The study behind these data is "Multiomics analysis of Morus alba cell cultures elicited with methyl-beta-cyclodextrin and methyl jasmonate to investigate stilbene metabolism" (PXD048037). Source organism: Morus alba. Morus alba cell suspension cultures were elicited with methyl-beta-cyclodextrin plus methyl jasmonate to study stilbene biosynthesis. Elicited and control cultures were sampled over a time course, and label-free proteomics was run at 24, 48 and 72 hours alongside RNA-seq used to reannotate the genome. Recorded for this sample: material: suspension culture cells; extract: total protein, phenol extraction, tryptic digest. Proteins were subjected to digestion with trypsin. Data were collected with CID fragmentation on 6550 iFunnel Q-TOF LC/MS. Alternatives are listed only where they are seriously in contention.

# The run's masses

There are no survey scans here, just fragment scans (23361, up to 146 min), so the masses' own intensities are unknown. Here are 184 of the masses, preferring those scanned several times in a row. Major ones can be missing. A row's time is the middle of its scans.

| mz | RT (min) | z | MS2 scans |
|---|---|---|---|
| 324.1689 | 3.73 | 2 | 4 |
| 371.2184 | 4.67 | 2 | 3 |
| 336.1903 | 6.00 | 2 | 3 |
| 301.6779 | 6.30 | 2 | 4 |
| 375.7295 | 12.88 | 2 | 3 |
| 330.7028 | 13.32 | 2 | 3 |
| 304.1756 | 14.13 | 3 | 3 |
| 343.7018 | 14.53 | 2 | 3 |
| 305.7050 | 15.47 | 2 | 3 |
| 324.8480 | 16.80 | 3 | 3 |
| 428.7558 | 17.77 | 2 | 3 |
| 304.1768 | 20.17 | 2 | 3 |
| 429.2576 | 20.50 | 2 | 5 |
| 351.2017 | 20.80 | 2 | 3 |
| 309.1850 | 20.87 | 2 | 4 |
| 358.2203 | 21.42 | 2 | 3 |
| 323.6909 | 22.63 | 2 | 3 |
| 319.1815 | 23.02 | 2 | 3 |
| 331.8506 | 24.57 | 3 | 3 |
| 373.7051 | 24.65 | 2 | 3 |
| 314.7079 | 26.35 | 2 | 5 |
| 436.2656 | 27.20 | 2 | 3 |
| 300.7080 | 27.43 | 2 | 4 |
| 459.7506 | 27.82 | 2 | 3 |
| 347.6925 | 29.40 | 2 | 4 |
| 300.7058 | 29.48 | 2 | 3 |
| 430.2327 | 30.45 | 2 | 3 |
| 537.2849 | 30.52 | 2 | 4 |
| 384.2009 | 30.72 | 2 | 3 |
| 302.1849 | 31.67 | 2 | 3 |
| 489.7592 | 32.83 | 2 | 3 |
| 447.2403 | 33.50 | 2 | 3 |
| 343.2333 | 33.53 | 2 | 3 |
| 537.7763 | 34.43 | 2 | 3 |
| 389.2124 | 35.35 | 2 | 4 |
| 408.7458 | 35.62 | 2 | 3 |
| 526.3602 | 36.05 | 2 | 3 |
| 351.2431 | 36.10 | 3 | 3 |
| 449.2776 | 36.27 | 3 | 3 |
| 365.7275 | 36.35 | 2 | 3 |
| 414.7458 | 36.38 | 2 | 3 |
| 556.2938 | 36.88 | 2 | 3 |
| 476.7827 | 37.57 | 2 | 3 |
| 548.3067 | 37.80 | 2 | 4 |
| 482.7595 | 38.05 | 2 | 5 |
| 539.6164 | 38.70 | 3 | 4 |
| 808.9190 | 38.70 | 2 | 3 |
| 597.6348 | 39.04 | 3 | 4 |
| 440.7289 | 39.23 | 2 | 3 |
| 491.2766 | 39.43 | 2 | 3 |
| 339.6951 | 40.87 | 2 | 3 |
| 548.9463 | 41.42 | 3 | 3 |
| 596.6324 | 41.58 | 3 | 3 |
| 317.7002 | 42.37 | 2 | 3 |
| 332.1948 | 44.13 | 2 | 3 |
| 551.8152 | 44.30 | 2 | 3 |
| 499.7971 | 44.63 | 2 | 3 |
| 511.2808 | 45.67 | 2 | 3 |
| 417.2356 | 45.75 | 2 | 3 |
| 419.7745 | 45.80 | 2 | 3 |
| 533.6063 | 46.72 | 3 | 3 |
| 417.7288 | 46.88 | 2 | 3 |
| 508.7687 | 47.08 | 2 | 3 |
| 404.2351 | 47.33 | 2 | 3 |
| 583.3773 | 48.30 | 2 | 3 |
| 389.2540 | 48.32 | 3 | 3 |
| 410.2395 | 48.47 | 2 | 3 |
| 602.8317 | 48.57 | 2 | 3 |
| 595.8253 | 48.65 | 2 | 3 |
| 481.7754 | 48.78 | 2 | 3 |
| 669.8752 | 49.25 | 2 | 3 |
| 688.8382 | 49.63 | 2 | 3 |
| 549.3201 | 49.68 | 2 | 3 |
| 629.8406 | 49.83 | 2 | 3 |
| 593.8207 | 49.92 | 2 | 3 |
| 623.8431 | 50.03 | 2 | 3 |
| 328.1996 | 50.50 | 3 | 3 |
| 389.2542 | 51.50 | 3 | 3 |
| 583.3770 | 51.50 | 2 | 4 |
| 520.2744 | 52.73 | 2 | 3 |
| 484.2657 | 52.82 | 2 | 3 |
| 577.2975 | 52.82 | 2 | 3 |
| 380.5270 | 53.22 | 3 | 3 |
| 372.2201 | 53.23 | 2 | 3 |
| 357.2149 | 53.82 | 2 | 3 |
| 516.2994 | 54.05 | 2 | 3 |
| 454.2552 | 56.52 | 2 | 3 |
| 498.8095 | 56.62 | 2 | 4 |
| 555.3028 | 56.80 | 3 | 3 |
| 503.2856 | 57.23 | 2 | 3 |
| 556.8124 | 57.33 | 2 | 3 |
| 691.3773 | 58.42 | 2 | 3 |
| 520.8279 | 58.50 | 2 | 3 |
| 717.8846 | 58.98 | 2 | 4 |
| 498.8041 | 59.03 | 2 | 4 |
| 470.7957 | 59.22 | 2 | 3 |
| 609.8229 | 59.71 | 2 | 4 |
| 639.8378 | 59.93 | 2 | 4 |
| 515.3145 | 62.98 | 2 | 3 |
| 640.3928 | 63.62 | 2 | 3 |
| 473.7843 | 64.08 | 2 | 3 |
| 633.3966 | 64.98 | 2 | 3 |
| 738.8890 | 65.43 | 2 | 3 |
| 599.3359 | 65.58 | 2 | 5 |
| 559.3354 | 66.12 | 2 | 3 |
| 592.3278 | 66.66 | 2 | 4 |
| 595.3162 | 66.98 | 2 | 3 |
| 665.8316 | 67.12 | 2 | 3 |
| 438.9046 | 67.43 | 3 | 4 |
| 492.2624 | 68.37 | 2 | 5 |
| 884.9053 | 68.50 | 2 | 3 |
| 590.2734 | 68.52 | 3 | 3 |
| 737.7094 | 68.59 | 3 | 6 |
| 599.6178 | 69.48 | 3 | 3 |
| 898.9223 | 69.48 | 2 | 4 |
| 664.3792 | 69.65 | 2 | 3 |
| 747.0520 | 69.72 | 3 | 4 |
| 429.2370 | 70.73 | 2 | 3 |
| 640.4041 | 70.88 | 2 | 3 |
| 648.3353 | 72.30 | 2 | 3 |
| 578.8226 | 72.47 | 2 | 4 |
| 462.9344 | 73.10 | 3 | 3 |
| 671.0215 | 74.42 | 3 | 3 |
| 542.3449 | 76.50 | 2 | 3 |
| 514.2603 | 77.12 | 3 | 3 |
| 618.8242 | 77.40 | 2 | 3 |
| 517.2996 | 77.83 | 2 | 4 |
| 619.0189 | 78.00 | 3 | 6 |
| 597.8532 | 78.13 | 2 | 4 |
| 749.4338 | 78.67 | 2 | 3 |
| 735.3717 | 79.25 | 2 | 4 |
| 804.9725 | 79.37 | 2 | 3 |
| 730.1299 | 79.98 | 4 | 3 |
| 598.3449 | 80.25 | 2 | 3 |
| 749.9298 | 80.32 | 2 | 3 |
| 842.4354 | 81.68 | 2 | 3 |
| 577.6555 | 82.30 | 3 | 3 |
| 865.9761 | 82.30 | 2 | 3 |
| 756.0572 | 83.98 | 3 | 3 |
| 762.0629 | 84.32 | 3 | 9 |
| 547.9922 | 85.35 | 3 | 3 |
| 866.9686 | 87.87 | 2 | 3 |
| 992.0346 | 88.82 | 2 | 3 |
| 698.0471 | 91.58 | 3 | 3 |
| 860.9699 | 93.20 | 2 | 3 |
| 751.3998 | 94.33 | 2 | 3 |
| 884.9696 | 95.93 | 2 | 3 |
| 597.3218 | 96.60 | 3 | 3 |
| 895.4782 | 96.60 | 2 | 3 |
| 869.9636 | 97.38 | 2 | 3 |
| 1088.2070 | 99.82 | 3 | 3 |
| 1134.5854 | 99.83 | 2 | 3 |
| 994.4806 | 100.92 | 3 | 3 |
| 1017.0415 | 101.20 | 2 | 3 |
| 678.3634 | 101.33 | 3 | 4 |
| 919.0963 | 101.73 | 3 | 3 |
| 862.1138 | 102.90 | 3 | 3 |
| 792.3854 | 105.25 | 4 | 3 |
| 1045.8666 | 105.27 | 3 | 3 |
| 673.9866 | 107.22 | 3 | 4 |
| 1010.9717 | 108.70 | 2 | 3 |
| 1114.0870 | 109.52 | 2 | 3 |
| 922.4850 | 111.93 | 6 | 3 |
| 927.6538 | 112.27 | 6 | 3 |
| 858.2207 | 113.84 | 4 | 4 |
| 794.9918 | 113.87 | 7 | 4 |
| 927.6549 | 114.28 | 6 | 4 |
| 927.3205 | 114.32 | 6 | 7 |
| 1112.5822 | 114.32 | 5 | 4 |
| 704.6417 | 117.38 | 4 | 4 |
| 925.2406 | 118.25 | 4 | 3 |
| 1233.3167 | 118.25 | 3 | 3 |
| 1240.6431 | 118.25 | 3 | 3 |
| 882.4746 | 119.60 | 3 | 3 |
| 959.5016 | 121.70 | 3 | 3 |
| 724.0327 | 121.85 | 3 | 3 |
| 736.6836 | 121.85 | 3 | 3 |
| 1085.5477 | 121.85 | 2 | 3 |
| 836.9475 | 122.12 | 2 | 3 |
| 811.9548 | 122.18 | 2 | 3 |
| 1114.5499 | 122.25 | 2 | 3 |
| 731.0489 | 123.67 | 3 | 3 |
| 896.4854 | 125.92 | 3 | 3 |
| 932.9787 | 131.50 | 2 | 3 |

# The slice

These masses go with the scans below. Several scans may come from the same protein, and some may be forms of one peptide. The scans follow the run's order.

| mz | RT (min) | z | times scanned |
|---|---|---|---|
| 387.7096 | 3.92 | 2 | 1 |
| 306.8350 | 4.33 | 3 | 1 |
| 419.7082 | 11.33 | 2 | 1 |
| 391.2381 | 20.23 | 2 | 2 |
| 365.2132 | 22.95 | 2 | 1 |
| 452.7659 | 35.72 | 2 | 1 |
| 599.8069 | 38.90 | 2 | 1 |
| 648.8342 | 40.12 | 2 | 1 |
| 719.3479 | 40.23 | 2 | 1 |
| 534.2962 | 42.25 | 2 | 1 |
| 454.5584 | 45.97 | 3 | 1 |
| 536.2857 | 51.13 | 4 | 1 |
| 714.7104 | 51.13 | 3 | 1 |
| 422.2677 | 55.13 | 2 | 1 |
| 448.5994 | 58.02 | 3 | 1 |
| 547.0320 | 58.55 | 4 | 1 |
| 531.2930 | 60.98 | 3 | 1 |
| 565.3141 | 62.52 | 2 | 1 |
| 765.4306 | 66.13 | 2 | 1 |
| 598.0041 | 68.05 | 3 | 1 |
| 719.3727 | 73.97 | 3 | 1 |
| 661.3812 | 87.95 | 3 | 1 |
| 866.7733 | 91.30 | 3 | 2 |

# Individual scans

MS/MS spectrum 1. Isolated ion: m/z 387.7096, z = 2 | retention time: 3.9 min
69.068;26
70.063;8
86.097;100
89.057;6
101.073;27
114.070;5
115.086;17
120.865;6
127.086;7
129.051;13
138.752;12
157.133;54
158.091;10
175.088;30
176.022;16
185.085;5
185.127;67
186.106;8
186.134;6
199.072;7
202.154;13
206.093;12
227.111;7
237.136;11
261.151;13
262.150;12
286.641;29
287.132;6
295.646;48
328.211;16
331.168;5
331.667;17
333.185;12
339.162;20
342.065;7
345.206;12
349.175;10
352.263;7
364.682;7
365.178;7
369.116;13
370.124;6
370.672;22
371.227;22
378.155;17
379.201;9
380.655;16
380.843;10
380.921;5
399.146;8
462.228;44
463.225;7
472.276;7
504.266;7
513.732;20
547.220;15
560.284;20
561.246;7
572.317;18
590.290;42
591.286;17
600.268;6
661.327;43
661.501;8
Annotation: 86.097 immonium L/I, 157.133 a_2, 158.091 y_1-NH3, 185.127 b_2, 262.150 y_2, 286.641 y_5-H2O^2+, 287.132 y_5-NH3^2+, 295.646 y_5^2+, 331.168 y_6^2+, 333.185 y_3, 379.201 precursor-NH3^2+, 462.228 y_4, 590.290 y_5, 661.327 y_6
Shortlist:
1. LAQEASR: very likely
From: Histone H2B (L484_010834, W9SC31, Morus notabilis)

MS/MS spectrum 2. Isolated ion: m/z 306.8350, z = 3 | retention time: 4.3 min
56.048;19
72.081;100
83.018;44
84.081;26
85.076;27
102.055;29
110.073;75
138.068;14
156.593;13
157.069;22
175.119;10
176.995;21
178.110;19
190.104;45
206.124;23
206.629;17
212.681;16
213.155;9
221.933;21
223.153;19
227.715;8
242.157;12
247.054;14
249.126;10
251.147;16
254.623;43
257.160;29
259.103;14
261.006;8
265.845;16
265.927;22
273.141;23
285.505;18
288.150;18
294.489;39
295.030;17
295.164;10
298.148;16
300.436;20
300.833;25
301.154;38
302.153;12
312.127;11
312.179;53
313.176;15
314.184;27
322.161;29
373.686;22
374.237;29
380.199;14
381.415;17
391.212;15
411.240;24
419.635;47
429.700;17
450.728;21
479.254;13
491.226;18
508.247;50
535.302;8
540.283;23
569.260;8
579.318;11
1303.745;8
Annotation: 72.081 immonium V, 102.055 immonium E, 110.073 immonium H, 156.593 y_2^2+, 175.119 y_1, 190.104 b_3^2+, 206.124 y_3^2+, 223.153 a_2, 251.147 b_2, 254.623 b_4^2+, 295.164 b_5-H2O^2+, 300.833 precursor-H2O^3+, 301.154 precursor-NH3^3+, 312.179 y_2, 391.212 y_6^2+, 411.240 y_3, 491.226 b_4-NH3, 508.247 b_4, 540.283 y_4
Shortlist:
1. HLQEVHR: near certain
From: DUF1421 domain-containing protein (L484_009824, W9STD6, Morus notabilis)

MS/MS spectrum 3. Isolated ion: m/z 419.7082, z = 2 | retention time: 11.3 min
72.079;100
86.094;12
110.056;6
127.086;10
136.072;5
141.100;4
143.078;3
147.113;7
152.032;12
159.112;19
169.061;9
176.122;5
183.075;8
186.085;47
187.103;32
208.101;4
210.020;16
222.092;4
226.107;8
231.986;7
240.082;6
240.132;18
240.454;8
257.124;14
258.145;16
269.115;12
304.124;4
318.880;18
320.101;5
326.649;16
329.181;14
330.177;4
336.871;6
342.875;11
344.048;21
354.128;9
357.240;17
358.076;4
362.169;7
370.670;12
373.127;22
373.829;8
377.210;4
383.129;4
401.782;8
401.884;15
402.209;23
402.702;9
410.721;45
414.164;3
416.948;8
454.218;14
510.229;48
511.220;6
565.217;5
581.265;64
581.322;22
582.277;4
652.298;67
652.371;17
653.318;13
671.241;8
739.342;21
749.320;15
Annotation: 72.079 immonium V, 159.112 a_2, 240.132 b_3-H2O, 258.145 b_3, 329.181 b_4, 510.229 y_4, 581.265 y_5, 652.298 y_6, 739.342 y_7
Shortlist:
1. VSAAGYDR: very likely
From: dihydrolipoyl dehydrogenase (L484_007729, W9QVW5, Morus notabilis)

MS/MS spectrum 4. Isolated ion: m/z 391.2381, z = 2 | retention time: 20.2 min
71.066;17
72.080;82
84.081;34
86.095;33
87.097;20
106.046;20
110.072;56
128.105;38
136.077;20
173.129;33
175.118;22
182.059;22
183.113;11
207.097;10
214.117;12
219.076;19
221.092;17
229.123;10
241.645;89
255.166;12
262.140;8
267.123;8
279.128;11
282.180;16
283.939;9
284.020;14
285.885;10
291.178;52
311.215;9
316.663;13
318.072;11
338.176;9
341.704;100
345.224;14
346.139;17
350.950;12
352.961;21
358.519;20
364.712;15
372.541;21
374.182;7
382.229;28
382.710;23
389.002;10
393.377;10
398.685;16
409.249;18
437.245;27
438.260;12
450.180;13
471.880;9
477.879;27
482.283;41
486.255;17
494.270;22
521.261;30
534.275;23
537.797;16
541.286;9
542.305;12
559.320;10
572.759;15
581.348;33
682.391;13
Annotation: none
Shortlist: no peptide assigned

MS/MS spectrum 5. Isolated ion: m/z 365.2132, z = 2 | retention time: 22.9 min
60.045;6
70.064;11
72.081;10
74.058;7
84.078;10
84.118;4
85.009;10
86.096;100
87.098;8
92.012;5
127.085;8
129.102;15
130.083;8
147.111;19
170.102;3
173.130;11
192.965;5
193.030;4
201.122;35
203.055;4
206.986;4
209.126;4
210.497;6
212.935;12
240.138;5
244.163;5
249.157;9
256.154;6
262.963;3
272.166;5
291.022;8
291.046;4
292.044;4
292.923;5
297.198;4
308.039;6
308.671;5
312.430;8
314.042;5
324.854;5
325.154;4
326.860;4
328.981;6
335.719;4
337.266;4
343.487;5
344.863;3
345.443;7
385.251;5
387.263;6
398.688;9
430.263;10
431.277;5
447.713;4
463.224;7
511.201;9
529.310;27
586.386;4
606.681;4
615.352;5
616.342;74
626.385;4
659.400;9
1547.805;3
Annotation: 60.045 immonium S, 70.064 immonium P, 86.096 immonium L/I, 87.098 immonium L/I isotope, 173.130 a_2, 201.122 b_2, 240.138 b_3-H2O, 256.154 y_5-H2O^2+, 272.166 y_2, 308.671 y_6^2+, 385.251 y_3, 529.310 y_5, 616.342 y_6
Shortlist:
1. ISGSLPR: toss-up
From: DNA-damage-repair/toleration protein (L484_007962, W9R010, Morus notabilis), if the peptide is right

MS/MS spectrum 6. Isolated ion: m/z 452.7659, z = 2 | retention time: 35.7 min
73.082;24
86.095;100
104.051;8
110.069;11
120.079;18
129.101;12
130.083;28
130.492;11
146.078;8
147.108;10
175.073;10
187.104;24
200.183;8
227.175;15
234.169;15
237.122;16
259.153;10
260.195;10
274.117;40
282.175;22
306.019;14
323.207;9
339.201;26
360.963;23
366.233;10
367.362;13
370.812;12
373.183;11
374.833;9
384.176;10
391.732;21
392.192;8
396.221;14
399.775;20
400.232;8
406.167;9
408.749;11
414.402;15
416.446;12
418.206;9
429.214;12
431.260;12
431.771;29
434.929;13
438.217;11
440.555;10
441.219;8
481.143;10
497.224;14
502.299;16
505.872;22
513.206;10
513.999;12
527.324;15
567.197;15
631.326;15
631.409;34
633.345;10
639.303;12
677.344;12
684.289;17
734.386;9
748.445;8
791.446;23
Annotation: 86.095 immonium L/I, 129.101 y_1-H2O, 130.083 y_1-NH3, 260.195 y_2, 274.117 b_2, 373.183 b_3, 396.221 y_6^2+, 631.409 y_5, 791.446 y_6
Shortlist:
1. IC[+57.0215]VK[+43.0058]TLK: very likely
From: a variant or close relative of Ubiquitin receptor RAD23 (L484_008644, W9SB85, Morus notabilis)

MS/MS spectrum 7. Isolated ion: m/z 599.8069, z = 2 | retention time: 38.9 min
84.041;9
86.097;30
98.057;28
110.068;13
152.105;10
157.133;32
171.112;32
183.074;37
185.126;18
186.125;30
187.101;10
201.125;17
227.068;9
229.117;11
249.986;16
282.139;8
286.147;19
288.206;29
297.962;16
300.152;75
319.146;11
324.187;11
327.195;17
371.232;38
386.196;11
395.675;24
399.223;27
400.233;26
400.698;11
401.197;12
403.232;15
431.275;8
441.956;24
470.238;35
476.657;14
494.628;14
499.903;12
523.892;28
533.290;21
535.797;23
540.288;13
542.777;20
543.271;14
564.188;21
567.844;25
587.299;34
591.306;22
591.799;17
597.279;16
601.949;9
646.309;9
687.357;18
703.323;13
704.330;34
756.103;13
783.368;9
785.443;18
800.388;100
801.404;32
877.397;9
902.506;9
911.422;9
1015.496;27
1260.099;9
Annotation: 86.097 immonium L/I, 171.112 b_2, 288.206 y_2, 300.152 b_3, 386.196 y_3-NH3, 399.223 b_4, 400.698 y_7^2+, 403.232 y_3, 543.271 y_10^2+, 646.309 y_5, 703.323 y_6, 783.368 y_7-NH3, 800.388 y_7, 911.422 b_9
Shortlist:
1. LGEVPGQDDLR: near certain
From: Transcription factor HBP-1a (L484_007879, W9R1Z8, Morus notabilis)

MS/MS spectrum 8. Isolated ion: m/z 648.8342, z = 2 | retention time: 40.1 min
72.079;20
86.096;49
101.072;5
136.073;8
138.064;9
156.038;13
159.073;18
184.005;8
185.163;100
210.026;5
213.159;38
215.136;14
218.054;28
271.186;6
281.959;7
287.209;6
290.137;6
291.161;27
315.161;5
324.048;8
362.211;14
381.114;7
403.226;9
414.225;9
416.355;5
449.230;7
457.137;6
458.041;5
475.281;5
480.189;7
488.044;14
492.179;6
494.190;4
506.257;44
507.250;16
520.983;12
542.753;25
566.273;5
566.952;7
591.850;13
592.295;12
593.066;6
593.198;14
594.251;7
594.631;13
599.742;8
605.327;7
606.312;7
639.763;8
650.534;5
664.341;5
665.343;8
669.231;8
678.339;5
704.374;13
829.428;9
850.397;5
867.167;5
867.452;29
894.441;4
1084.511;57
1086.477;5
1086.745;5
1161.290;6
Annotation: 72.079 immonium V, 86.096 immonium L/I, 136.073 immonium Y, 185.163 a_2, 213.159 b_2, 291.161 y_3, 449.230 y_5, 480.189 int. VGC[+57.0215]Y, 506.257 y_6, 542.753 y_11^2+, 592.295 y_12^2+, 605.327 y_7, 867.452 y_9, 1084.511 y_11
Shortlist:
1. LVGC[+57.0215]YVVGSAGSK: near certain
From: a variant or close relative of NADP-dependent alkenal double bond reductase P2 (L484_020362, W9S476, Morus notabilis)

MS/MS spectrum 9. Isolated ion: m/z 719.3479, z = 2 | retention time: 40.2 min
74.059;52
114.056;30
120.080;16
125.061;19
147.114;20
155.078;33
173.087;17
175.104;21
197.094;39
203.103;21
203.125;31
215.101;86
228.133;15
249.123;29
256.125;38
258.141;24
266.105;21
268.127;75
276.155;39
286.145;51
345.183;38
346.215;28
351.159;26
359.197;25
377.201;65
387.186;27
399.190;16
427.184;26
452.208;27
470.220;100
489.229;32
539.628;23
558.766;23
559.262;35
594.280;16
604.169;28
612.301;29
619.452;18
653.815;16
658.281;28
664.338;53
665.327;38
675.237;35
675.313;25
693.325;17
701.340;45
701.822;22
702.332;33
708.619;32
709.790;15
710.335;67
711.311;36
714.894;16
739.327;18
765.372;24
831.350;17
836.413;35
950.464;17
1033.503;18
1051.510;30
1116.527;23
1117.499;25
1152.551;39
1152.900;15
Annotation: 74.059 immonium T, 114.056 b_1, 147.114 y_1, 197.094 b_2-H2O, 203.103 int. TT, 215.101 b_2, 258.141 a_3, 268.127 b_3-H2O, 276.155 y_2, 286.145 b_3, 359.197 y_3-H2O, 377.201 y_3, 387.186 b_4, 470.220 b_5-H2O, 612.301 y_12^2+, 653.815 y_13-H2O^2+, 664.338 y_6, 710.335 precursor-H2O^2+, 765.372 y_7, 836.413 y_8, 950.464 y_9, 1033.503 y_10-H2O, 1051.510 y_10, 1152.551 y_11
Shortlist:
1. [+42.0106]-ATATTNATGMVTEK: near certain
From: Single-stranded DNA binding protein Ssb-like OB fold domain-containing protein (L484_001332, W9RPM9, Morus notabilis)

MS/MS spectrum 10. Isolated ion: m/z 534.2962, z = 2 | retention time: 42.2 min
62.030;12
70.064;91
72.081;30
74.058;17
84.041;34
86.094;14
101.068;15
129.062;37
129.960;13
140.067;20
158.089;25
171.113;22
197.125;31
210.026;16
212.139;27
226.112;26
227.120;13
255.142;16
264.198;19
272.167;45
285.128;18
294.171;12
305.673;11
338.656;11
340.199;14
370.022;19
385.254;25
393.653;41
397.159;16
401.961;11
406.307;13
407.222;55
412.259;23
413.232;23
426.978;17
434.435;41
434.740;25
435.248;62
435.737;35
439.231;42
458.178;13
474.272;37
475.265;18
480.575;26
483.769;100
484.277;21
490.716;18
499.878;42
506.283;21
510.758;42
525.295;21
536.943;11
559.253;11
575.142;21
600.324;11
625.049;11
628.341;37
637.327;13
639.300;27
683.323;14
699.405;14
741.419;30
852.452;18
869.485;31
Annotation: 70.064 immonium P, 74.058 a_1, 86.094 immonium L/I, 158.089 y_1-NH3, 171.113 a_2, 255.142 y_2-NH3, 272.167 y_2, 305.673 y_5-H2O^2+, 385.254 y_3, 435.248 y_7^2+, 475.265 y_8-NH3^2+, 483.769 y_8^2+, 525.295 precursor-H2O^2+, 628.341 y_5, 683.323 b_6, 741.419 y_6, 852.452 y_7-NH3, 869.485 y_7
Shortlist:
1. TPQLQDIPR: near certain
From: DUF1421 domain-containing protein (L484_009824, W9STD6, Morus notabilis)

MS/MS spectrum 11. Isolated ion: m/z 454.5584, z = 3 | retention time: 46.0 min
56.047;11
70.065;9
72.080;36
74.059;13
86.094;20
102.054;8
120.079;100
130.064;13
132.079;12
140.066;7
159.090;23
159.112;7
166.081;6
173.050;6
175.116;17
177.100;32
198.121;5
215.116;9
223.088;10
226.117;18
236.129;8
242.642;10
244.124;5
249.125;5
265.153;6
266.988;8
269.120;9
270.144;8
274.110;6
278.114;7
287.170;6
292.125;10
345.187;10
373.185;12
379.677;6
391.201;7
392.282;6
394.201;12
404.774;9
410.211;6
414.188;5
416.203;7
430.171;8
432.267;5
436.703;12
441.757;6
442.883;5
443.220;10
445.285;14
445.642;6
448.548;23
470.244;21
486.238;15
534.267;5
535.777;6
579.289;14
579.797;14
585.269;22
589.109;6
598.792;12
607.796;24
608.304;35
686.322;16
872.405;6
Annotation: 72.080 immonium V, 74.059 immonium T, 120.079 immonium F, 159.090 immonium W, 175.116 y_1, 177.100 a_2, 292.125 b_3, 373.185 b_4-H2O, 391.201 b_4, 436.703 y_7^2+, 448.548 precursor-H2O^3+, 470.244 y_4, 486.238 y_8^2+, 535.777 y_9^2+, 579.289 y_10^2+, 585.269 y_5, 598.792 y_11-H2O^2+, 607.796 y_11^2+, 686.322 y_6, 872.405 y_7
Shortlist:
1. FGSVVWTDGTHR: near certain
From: Subtilisin-like protease (L484_008170, W9SXT6, Morus notabilis)

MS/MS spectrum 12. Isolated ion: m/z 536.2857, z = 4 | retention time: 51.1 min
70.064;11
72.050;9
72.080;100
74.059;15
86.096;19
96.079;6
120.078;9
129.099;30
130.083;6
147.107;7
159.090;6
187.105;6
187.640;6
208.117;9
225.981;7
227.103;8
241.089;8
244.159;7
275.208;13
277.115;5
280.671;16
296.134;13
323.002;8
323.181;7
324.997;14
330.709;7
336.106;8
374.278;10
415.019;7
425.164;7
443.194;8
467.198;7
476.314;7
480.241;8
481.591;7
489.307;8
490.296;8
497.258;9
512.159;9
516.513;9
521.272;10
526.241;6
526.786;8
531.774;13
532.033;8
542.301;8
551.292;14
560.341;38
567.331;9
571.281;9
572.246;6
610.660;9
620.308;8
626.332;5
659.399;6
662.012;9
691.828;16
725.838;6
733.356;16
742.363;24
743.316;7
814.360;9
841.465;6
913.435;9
Annotation: 70.064 immonium P, 72.080 immonium V, 74.059 y_1^2+, 86.096 immonium L/I, 120.078 immonium F, 187.640 y_3^2+, 227.103 int. PE, 275.208 y_2, 277.115 int. FE, 280.671 y_5^2+, 296.134 b_3, 374.278 y_3, 489.307 y_4, 521.272 b_9^2+, 531.774 precursor-H2O^4+, 532.033 precursor-NH3^4+, 551.292 y_10^2+, 560.341 y_5, 572.246 b_5, 659.399 y_6, 662.012 y_17^3+, 691.828 b_12^2+, 733.356 b_13-H2O^2+, 742.363 b_13^2+, 814.360 b_7, 841.465 y_15-H2O^2+, 913.435 b_8
Shortlist:
1. GTHFEIEVKPEDTVADVKK: near certain
From: Ubiquitin receptor RAD23 (L484_008644, W9SB85, Morus notabilis)

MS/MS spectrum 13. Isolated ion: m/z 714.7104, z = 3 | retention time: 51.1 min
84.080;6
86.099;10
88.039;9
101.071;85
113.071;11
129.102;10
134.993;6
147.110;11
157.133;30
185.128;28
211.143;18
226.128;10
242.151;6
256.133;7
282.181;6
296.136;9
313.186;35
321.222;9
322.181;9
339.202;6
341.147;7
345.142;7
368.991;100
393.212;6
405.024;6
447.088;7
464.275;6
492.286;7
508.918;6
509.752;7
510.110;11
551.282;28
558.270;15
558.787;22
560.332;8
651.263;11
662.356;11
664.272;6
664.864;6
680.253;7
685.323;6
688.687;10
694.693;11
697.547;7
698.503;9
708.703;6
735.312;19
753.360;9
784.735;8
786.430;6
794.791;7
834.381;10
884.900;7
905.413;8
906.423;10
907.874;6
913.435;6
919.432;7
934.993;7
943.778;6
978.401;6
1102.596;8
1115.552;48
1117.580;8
The same neutral mass as scan 12, in a different charge state and at about the same time. The peaks in common include that scan's b_3, b_8, y_5 and y_10^2+.
Annotation: 84.080 immonium K-NH3, 88.039 immonium D, 129.102 y_1-H2O, 147.110 y_1, 296.136 b_3, 551.282 y_10^2+, 560.332 y_5, 664.864 y_12^2+, 685.323 b_6, 708.703 precursor-H2O^3+, 884.900 b_16^2+, 913.435 b_8
Shortlist:
1. GTHFEIEVKPEDTVADVKK: very likely
From: Ubiquitin receptor RAD23 (L484_008644, W9SB85, Morus notabilis)

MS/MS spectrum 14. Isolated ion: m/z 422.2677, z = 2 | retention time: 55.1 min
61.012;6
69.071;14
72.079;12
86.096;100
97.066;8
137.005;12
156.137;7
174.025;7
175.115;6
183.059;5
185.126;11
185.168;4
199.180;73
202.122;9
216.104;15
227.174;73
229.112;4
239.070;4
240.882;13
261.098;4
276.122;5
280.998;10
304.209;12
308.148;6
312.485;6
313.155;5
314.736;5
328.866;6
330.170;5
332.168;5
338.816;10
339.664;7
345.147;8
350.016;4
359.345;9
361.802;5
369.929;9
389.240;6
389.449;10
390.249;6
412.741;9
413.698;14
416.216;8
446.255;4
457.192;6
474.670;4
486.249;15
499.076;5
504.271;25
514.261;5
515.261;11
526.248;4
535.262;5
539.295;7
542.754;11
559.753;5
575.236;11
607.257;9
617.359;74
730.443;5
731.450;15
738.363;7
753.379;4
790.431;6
Annotation: none
Shortlist: none found

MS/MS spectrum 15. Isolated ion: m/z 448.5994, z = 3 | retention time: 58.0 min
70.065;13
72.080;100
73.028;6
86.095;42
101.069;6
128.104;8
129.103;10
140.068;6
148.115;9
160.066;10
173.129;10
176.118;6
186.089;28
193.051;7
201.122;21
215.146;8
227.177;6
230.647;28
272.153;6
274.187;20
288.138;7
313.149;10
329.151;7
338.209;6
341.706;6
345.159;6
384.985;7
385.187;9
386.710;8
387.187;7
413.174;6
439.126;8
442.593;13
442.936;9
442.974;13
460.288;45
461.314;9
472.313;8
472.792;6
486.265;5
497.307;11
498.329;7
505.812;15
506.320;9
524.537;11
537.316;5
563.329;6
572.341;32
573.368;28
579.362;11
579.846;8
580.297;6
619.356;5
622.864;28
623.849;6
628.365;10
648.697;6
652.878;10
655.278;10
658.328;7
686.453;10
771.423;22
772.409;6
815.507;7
Annotation: 72.080 immonium V, 86.095 immonium L/I, 173.129 a_2, 201.122 b_2, 227.177 int. IL, 230.647 y_4^2+, 274.187 y_2, 387.187 int. EKE, 442.593 precursor-H2O^3+, 460.288 y_4, 486.265 b_9^2+, 563.329 y_10-H2O^2+, 572.341 y_10^2+, 573.368 y_5, 622.864 y_11^2+, 658.328 b_6, 686.453 y_6, 771.423 b_7, 815.507 y_7
Shortlist:
1. VTAEKEILSVVR: near certain
From: CS domain-containing protein (L484_006823, W9RP37, Morus notabilis)

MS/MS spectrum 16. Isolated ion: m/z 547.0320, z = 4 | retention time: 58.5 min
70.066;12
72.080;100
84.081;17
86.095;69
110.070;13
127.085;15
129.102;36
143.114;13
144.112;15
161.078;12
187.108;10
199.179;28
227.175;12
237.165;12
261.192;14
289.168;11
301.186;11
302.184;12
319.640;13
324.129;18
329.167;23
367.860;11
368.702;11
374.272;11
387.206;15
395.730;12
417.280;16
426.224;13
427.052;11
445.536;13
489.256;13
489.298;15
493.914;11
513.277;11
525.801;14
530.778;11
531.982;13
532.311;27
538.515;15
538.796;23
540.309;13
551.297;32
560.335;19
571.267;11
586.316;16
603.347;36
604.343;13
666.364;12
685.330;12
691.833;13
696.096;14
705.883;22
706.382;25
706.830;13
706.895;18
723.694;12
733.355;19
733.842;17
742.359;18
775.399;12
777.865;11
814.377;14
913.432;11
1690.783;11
Annotation: 70.066 immonium P, 72.080 immonium V, 84.081 immonium K-NH3, 86.095 immonium L/I, 110.070 immonium H, 129.102 y_1-H2O, 301.186 y_2-NH3, 417.280 y_3, 532.311 y_4, 586.316 y_5-NH3, 603.347 y_5, 685.330 b_6, 691.833 b_12^2+, 733.355 b_13-H2O^2+, 733.842 b_13-NH3^2+, 742.359 b_13^2+, 814.377 b_7, 913.432 b_8
Shortlist:
1. GTHFEIEVKPEDTVADVK[+43.0058]K: long shot
From: Ubiquitin receptor RAD23 (L484_008644, W9SB85, Morus notabilis), if the peptide is right

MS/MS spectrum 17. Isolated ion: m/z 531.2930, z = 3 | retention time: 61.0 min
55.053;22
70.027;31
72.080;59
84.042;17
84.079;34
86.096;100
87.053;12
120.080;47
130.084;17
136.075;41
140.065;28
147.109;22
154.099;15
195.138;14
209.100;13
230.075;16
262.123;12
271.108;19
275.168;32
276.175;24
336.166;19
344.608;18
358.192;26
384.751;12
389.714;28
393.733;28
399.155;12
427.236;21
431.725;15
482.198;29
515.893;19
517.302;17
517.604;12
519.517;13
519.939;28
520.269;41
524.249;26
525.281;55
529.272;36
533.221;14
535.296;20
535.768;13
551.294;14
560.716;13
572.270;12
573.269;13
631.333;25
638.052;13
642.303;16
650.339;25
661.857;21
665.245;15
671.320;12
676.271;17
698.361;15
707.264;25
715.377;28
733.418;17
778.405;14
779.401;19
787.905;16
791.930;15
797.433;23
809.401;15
Annotation: 72.080 immonium V, 84.042 immonium E-H2O, 84.079 immonium K-NH3, 86.096 immonium L/I, 87.053 immonium N, 120.080 immonium F, 130.084 y_1-NH3, 136.075 immonium Y, 147.109 y_1, 275.168 y_3, 358.192 b_6^2+, 389.714 y_7^2+, 517.302 y_5, 525.281 precursor-H2O^3+, 529.272 b_9-H2O^2+, 535.296 b_5-NH3, 631.333 y_6, 650.339 b_11-H2O^2+, 698.361 b_6-NH3, 715.377 b_6, 778.405 y_7, 797.433 b_7-NH3
Shortlist:
1. QLRPGYVFNIEAGK: very likely
From: Protein TOC75-3 (L484_025292, W9S4Z7, Morus notabilis)

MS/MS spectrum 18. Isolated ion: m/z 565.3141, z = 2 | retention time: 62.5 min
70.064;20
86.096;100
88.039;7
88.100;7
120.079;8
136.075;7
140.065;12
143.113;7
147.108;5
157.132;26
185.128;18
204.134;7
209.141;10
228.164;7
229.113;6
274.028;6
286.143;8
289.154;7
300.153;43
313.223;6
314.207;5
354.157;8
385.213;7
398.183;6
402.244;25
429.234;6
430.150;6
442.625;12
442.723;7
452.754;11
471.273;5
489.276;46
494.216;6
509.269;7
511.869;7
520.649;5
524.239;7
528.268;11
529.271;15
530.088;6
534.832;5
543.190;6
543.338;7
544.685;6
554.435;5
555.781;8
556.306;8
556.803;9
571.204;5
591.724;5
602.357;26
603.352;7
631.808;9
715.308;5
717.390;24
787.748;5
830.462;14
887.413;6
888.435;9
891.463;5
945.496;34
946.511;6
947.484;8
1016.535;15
Annotation: 86.096 immonium L/I, 88.039 immonium D, 157.132 a_2, 185.128 b_2, 300.153 b_3, 314.207 int. LSL, 385.213 y_3-NH3, 402.244 y_3, 429.234 int. LDLS, 471.273 y_4-H2O, 489.276 y_4, 528.268 b_5, 556.306 precursor-H2O^2+, 556.803 precursor-NH3^2+, 602.357 y_5, 717.390 y_6, 830.462 y_7, 945.496 y_8, 1016.535 y_9
Shortlist:
1. LADLDLSLNR: near certain
From: DNA-damage-repair/toleration protein (L484_007962, W9R010, Morus notabilis)

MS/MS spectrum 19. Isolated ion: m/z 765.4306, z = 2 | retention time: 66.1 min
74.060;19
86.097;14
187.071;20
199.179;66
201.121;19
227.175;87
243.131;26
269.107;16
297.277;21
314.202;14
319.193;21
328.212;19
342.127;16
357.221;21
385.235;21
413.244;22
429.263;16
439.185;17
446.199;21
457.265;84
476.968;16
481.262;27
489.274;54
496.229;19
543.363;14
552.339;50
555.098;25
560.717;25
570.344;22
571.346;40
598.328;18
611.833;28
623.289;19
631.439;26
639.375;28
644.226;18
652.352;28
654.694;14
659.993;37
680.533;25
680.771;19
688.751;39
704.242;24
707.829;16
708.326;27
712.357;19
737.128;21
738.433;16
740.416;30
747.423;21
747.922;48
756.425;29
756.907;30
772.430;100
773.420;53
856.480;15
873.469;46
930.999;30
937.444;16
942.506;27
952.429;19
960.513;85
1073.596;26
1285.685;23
Annotation: 74.060 immonium T, 86.097 immonium L/I, 199.179 a_2, 201.121 int. LS, 227.175 b_2, 457.265 b_4, 489.274 y_4, 552.339 b_5-H2O, 570.344 b_5, 639.375 b_6-H2O, 652.352 y_12^2+, 740.416 b_7-H2O, 756.425 precursor-H2O^2+, 756.907 precursor-NH3^2+, 772.430 y_7, 873.469 y_8, 942.506 b_9, 960.513 y_9, 1073.596 y_10, 1285.685 y_12-H2O
Shortlist:
1. LIETLSTPSVLSNR: near certain
From: WPP domain-containing protein (L484_006808, W9S572, Morus notabilis)

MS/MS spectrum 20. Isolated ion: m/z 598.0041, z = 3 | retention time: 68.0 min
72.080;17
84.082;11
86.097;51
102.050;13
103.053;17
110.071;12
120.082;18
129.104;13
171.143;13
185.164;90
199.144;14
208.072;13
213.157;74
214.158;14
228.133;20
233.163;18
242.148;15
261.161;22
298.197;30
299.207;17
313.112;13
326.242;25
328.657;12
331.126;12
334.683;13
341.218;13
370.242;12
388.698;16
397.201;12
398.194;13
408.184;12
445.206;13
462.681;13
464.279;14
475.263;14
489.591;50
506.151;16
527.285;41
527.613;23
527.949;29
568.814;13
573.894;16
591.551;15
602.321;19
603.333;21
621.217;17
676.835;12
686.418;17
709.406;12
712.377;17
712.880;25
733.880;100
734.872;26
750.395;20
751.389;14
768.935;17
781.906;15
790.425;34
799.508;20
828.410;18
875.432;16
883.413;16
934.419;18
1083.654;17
Annotation: none
Shortlist: not identified

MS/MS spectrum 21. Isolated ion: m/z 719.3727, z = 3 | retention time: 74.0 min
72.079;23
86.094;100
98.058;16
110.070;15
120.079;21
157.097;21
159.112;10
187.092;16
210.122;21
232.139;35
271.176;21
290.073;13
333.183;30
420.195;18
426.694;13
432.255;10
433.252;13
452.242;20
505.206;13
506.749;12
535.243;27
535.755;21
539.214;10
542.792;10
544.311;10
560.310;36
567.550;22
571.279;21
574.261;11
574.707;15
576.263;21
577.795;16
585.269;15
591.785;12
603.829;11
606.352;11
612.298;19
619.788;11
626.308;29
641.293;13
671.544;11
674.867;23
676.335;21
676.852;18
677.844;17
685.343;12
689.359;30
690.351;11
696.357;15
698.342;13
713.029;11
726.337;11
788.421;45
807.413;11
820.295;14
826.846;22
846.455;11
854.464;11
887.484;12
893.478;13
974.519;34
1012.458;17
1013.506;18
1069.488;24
Annotation: 72.079 immonium V, 86.094 immonium L/I, 110.070 immonium H, 232.139 y_2, 333.183 y_3, 432.255 y_4, 535.243 b_11^2+, 544.311 y_10^2+, 560.310 y_5, 591.785 b_12^2+, 626.308 b_13-H2O^2+, 676.335 b_14-NH3^2+, 689.359 y_6, 698.342 a_7, 726.337 b_7, 788.421 y_7, 846.455 y_17-H2O^2+, 887.484 y_8, 974.519 y_9, 1012.458 b_10, 1069.488 b_11
Shortlist:
1. MMLAHAASAQGISVVEQVTGR: near certain
From: dihydrolipoyl dehydrogenase (L484_007729, W9QVW5, Morus notabilis)

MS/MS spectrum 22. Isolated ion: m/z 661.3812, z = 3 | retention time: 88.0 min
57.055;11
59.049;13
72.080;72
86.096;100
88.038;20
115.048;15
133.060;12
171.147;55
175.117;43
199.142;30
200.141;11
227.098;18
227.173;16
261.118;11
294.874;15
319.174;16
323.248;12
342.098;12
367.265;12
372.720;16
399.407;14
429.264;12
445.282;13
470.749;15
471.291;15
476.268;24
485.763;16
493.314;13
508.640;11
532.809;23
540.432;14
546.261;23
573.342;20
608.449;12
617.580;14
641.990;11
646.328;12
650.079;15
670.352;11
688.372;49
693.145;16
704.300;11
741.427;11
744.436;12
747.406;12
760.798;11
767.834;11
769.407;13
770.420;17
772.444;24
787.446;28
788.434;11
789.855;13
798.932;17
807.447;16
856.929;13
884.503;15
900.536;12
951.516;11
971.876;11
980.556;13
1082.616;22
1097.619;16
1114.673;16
Annotation: 72.080 immonium V, 86.096 immonium L/I, 88.038 immonium D, 171.147 a_2, 175.117 y_1, 199.142 b_2, 227.173 int. LL, 445.282 y_3, 493.314 b_6-H2O, 573.342 y_4, 670.352 y_5-H2O, 688.372 y_5, 769.407 b_9, 770.420 y_6-NH3, 787.446 y_6, 798.932 y_15-NH3^2+, 807.447 y_15^2+, 900.536 y_7, 951.516 b_11-H2O, 1082.616 b_12, 1097.619 y_9-NH3, 1114.673 y_9
Shortlist:
1. VVGLAAGSNVTLLVDQVK[+43.0058]R: very likely
From: 1-deoxy-D-xylulose-5-phosphate reductoisomerase (DXR, A0A1D8KVV4, Morus alba)

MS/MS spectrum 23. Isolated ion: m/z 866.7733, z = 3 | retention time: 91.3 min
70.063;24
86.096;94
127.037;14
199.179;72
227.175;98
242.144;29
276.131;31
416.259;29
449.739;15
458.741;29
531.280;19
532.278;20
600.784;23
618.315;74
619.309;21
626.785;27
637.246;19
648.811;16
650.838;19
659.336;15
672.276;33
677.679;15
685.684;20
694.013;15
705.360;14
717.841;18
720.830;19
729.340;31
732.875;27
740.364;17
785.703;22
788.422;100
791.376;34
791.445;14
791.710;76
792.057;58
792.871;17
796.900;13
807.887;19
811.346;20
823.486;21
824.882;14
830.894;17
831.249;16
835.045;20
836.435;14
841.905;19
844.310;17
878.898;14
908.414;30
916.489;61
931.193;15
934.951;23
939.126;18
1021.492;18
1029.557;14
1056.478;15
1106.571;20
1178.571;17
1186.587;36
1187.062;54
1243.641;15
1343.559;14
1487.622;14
Annotation: 70.063 immonium P, 86.096 immonium L/I, 199.179 a_2, 227.175 b_2, 276.131 int. FQ, 416.259 y_4, 449.739 y_9-H2O^2+, 458.741 y_9^2+, 531.280 y_5, 618.315 y_6, 659.336 y_12^2+, 705.360 b_13^2+, 732.875 y_13^2+, 788.422 y_8, 791.376 y_22^3+, 791.710 y_22^3+ isotope, 841.905 b_15^2+, 916.489 y_9, 1021.492 b_10, 1029.557 y_10, 1186.587 y_22^2+
Shortlist:
1. ILPADSEHSAIFQC[+57.0215]IQGLSDGALR: very likely
From: 1-deoxy-D-xylulose-5-phosphate reductoisomerase (DXR, A0A1D8KVV4, Morus alba)

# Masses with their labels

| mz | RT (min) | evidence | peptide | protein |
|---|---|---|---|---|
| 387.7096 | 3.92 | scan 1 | LAQEASR | Histone H2B (W9SC31) |
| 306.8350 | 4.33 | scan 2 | HLQEVHR | DUF1421 domain-containing protein (W9STD6) |
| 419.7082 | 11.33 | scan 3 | VSAAGYDR | dihydrolipoyl dehydrogenase (W9QVW5) |
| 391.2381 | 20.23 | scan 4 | unlabelled | - |
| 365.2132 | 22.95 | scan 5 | ISGSLPR (uncertain) | DNA-damage-repair/toleration protein (W9R010), if the peptide is right |
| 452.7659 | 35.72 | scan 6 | IC[+57.0215]VK[+43.0058]TLK | a variant or close relative of Ubiquitin receptor RAD23 (W9SB85) |
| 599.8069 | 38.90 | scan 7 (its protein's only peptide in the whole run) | LGEVPGQDDLR | Transcription factor HBP-1a (W9R1Z8) (rests on one peptide) |
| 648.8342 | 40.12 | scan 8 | LVGC[+57.0215]YVVGSAGSK | a variant or close relative of NADP-dependent alkenal double bond reductase P2 (W9S476) |
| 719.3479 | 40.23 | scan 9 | [+42.0106]-ATATTNATGMVTEK | Single-stranded DNA binding protein Ssb-like OB fold domain-containing protein (W9RPM9) |
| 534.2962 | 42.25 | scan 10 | TPQLQDIPR | DUF1421 domain-containing protein (W9STD6) |
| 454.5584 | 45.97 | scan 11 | FGSVVWTDGTHR | Subtilisin-like protease (W9SXT6) |
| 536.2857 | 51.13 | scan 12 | GTHFEIEVKPEDTVADVKK | Ubiquitin receptor RAD23 (W9SB85) |
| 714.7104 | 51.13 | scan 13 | GTHFEIEVKPEDTVADVKK | Ubiquitin receptor RAD23 (W9SB85) |
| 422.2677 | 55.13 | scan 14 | unlabelled | - |
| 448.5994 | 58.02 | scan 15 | VTAEKEILSVVR | CS domain-containing protein (W9RP37) |
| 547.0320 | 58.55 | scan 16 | GTHFEIEVKPEDTVADVK[+43.0058]K (only a guess) | Ubiquitin receptor RAD23 (W9SB85), if the peptide is right |
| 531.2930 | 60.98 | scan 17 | QLRPGYVFNIEAGK | Protein TOC75-3 (W9S4Z7) |
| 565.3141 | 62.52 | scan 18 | LADLDLSLNR | DNA-damage-repair/toleration protein (W9R010) |
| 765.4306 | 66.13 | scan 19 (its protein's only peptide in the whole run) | LIETLSTPSVLSNR | WPP domain-containing protein (W9S572) (rests on one peptide) |
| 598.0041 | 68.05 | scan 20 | unlabelled | - |
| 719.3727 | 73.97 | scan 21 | MMLAHAASAQGISVVEQVTGR | dihydrolipoyl dehydrogenase (W9QVW5) |
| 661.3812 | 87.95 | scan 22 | VVGLAAGSNVTLLVDQVK[+43.0058]R | DXR |
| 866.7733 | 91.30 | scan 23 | ILPADSEHSAIFQC[+57.0215]IQGLSDGALR | DXR |

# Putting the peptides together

- Scans 2 and 10: 2 peptides of DUF1421 domain-containing protein (L484_009824, W9STD6, Morus notabilis). These scans cover residues 143-149 and 272-280 of its 527 residues.
- Scans 3 and 21: 2 peptides of dihydrolipoyl dehydrogenase (L484_007729, W9QVW5, Morus notabilis). These scans cover residues 155-162 and 405-425 of its 566 residues.
- Scans 6, 12 and 13: 2 peptides of Ubiquitin receptor RAD23 (L484_008644, W9SB85, Morus notabilis) or of its close relatives. Scan 16 may belong here too.
- Scans 22 and 23: 2 peptides of 1-deoxy-D-xylulose-5-phosphate reductoisomerase (DXR, A0A1D8KVV4, Morus alba). These scans cover residues 103-121 and 219-242 of its 471 residues.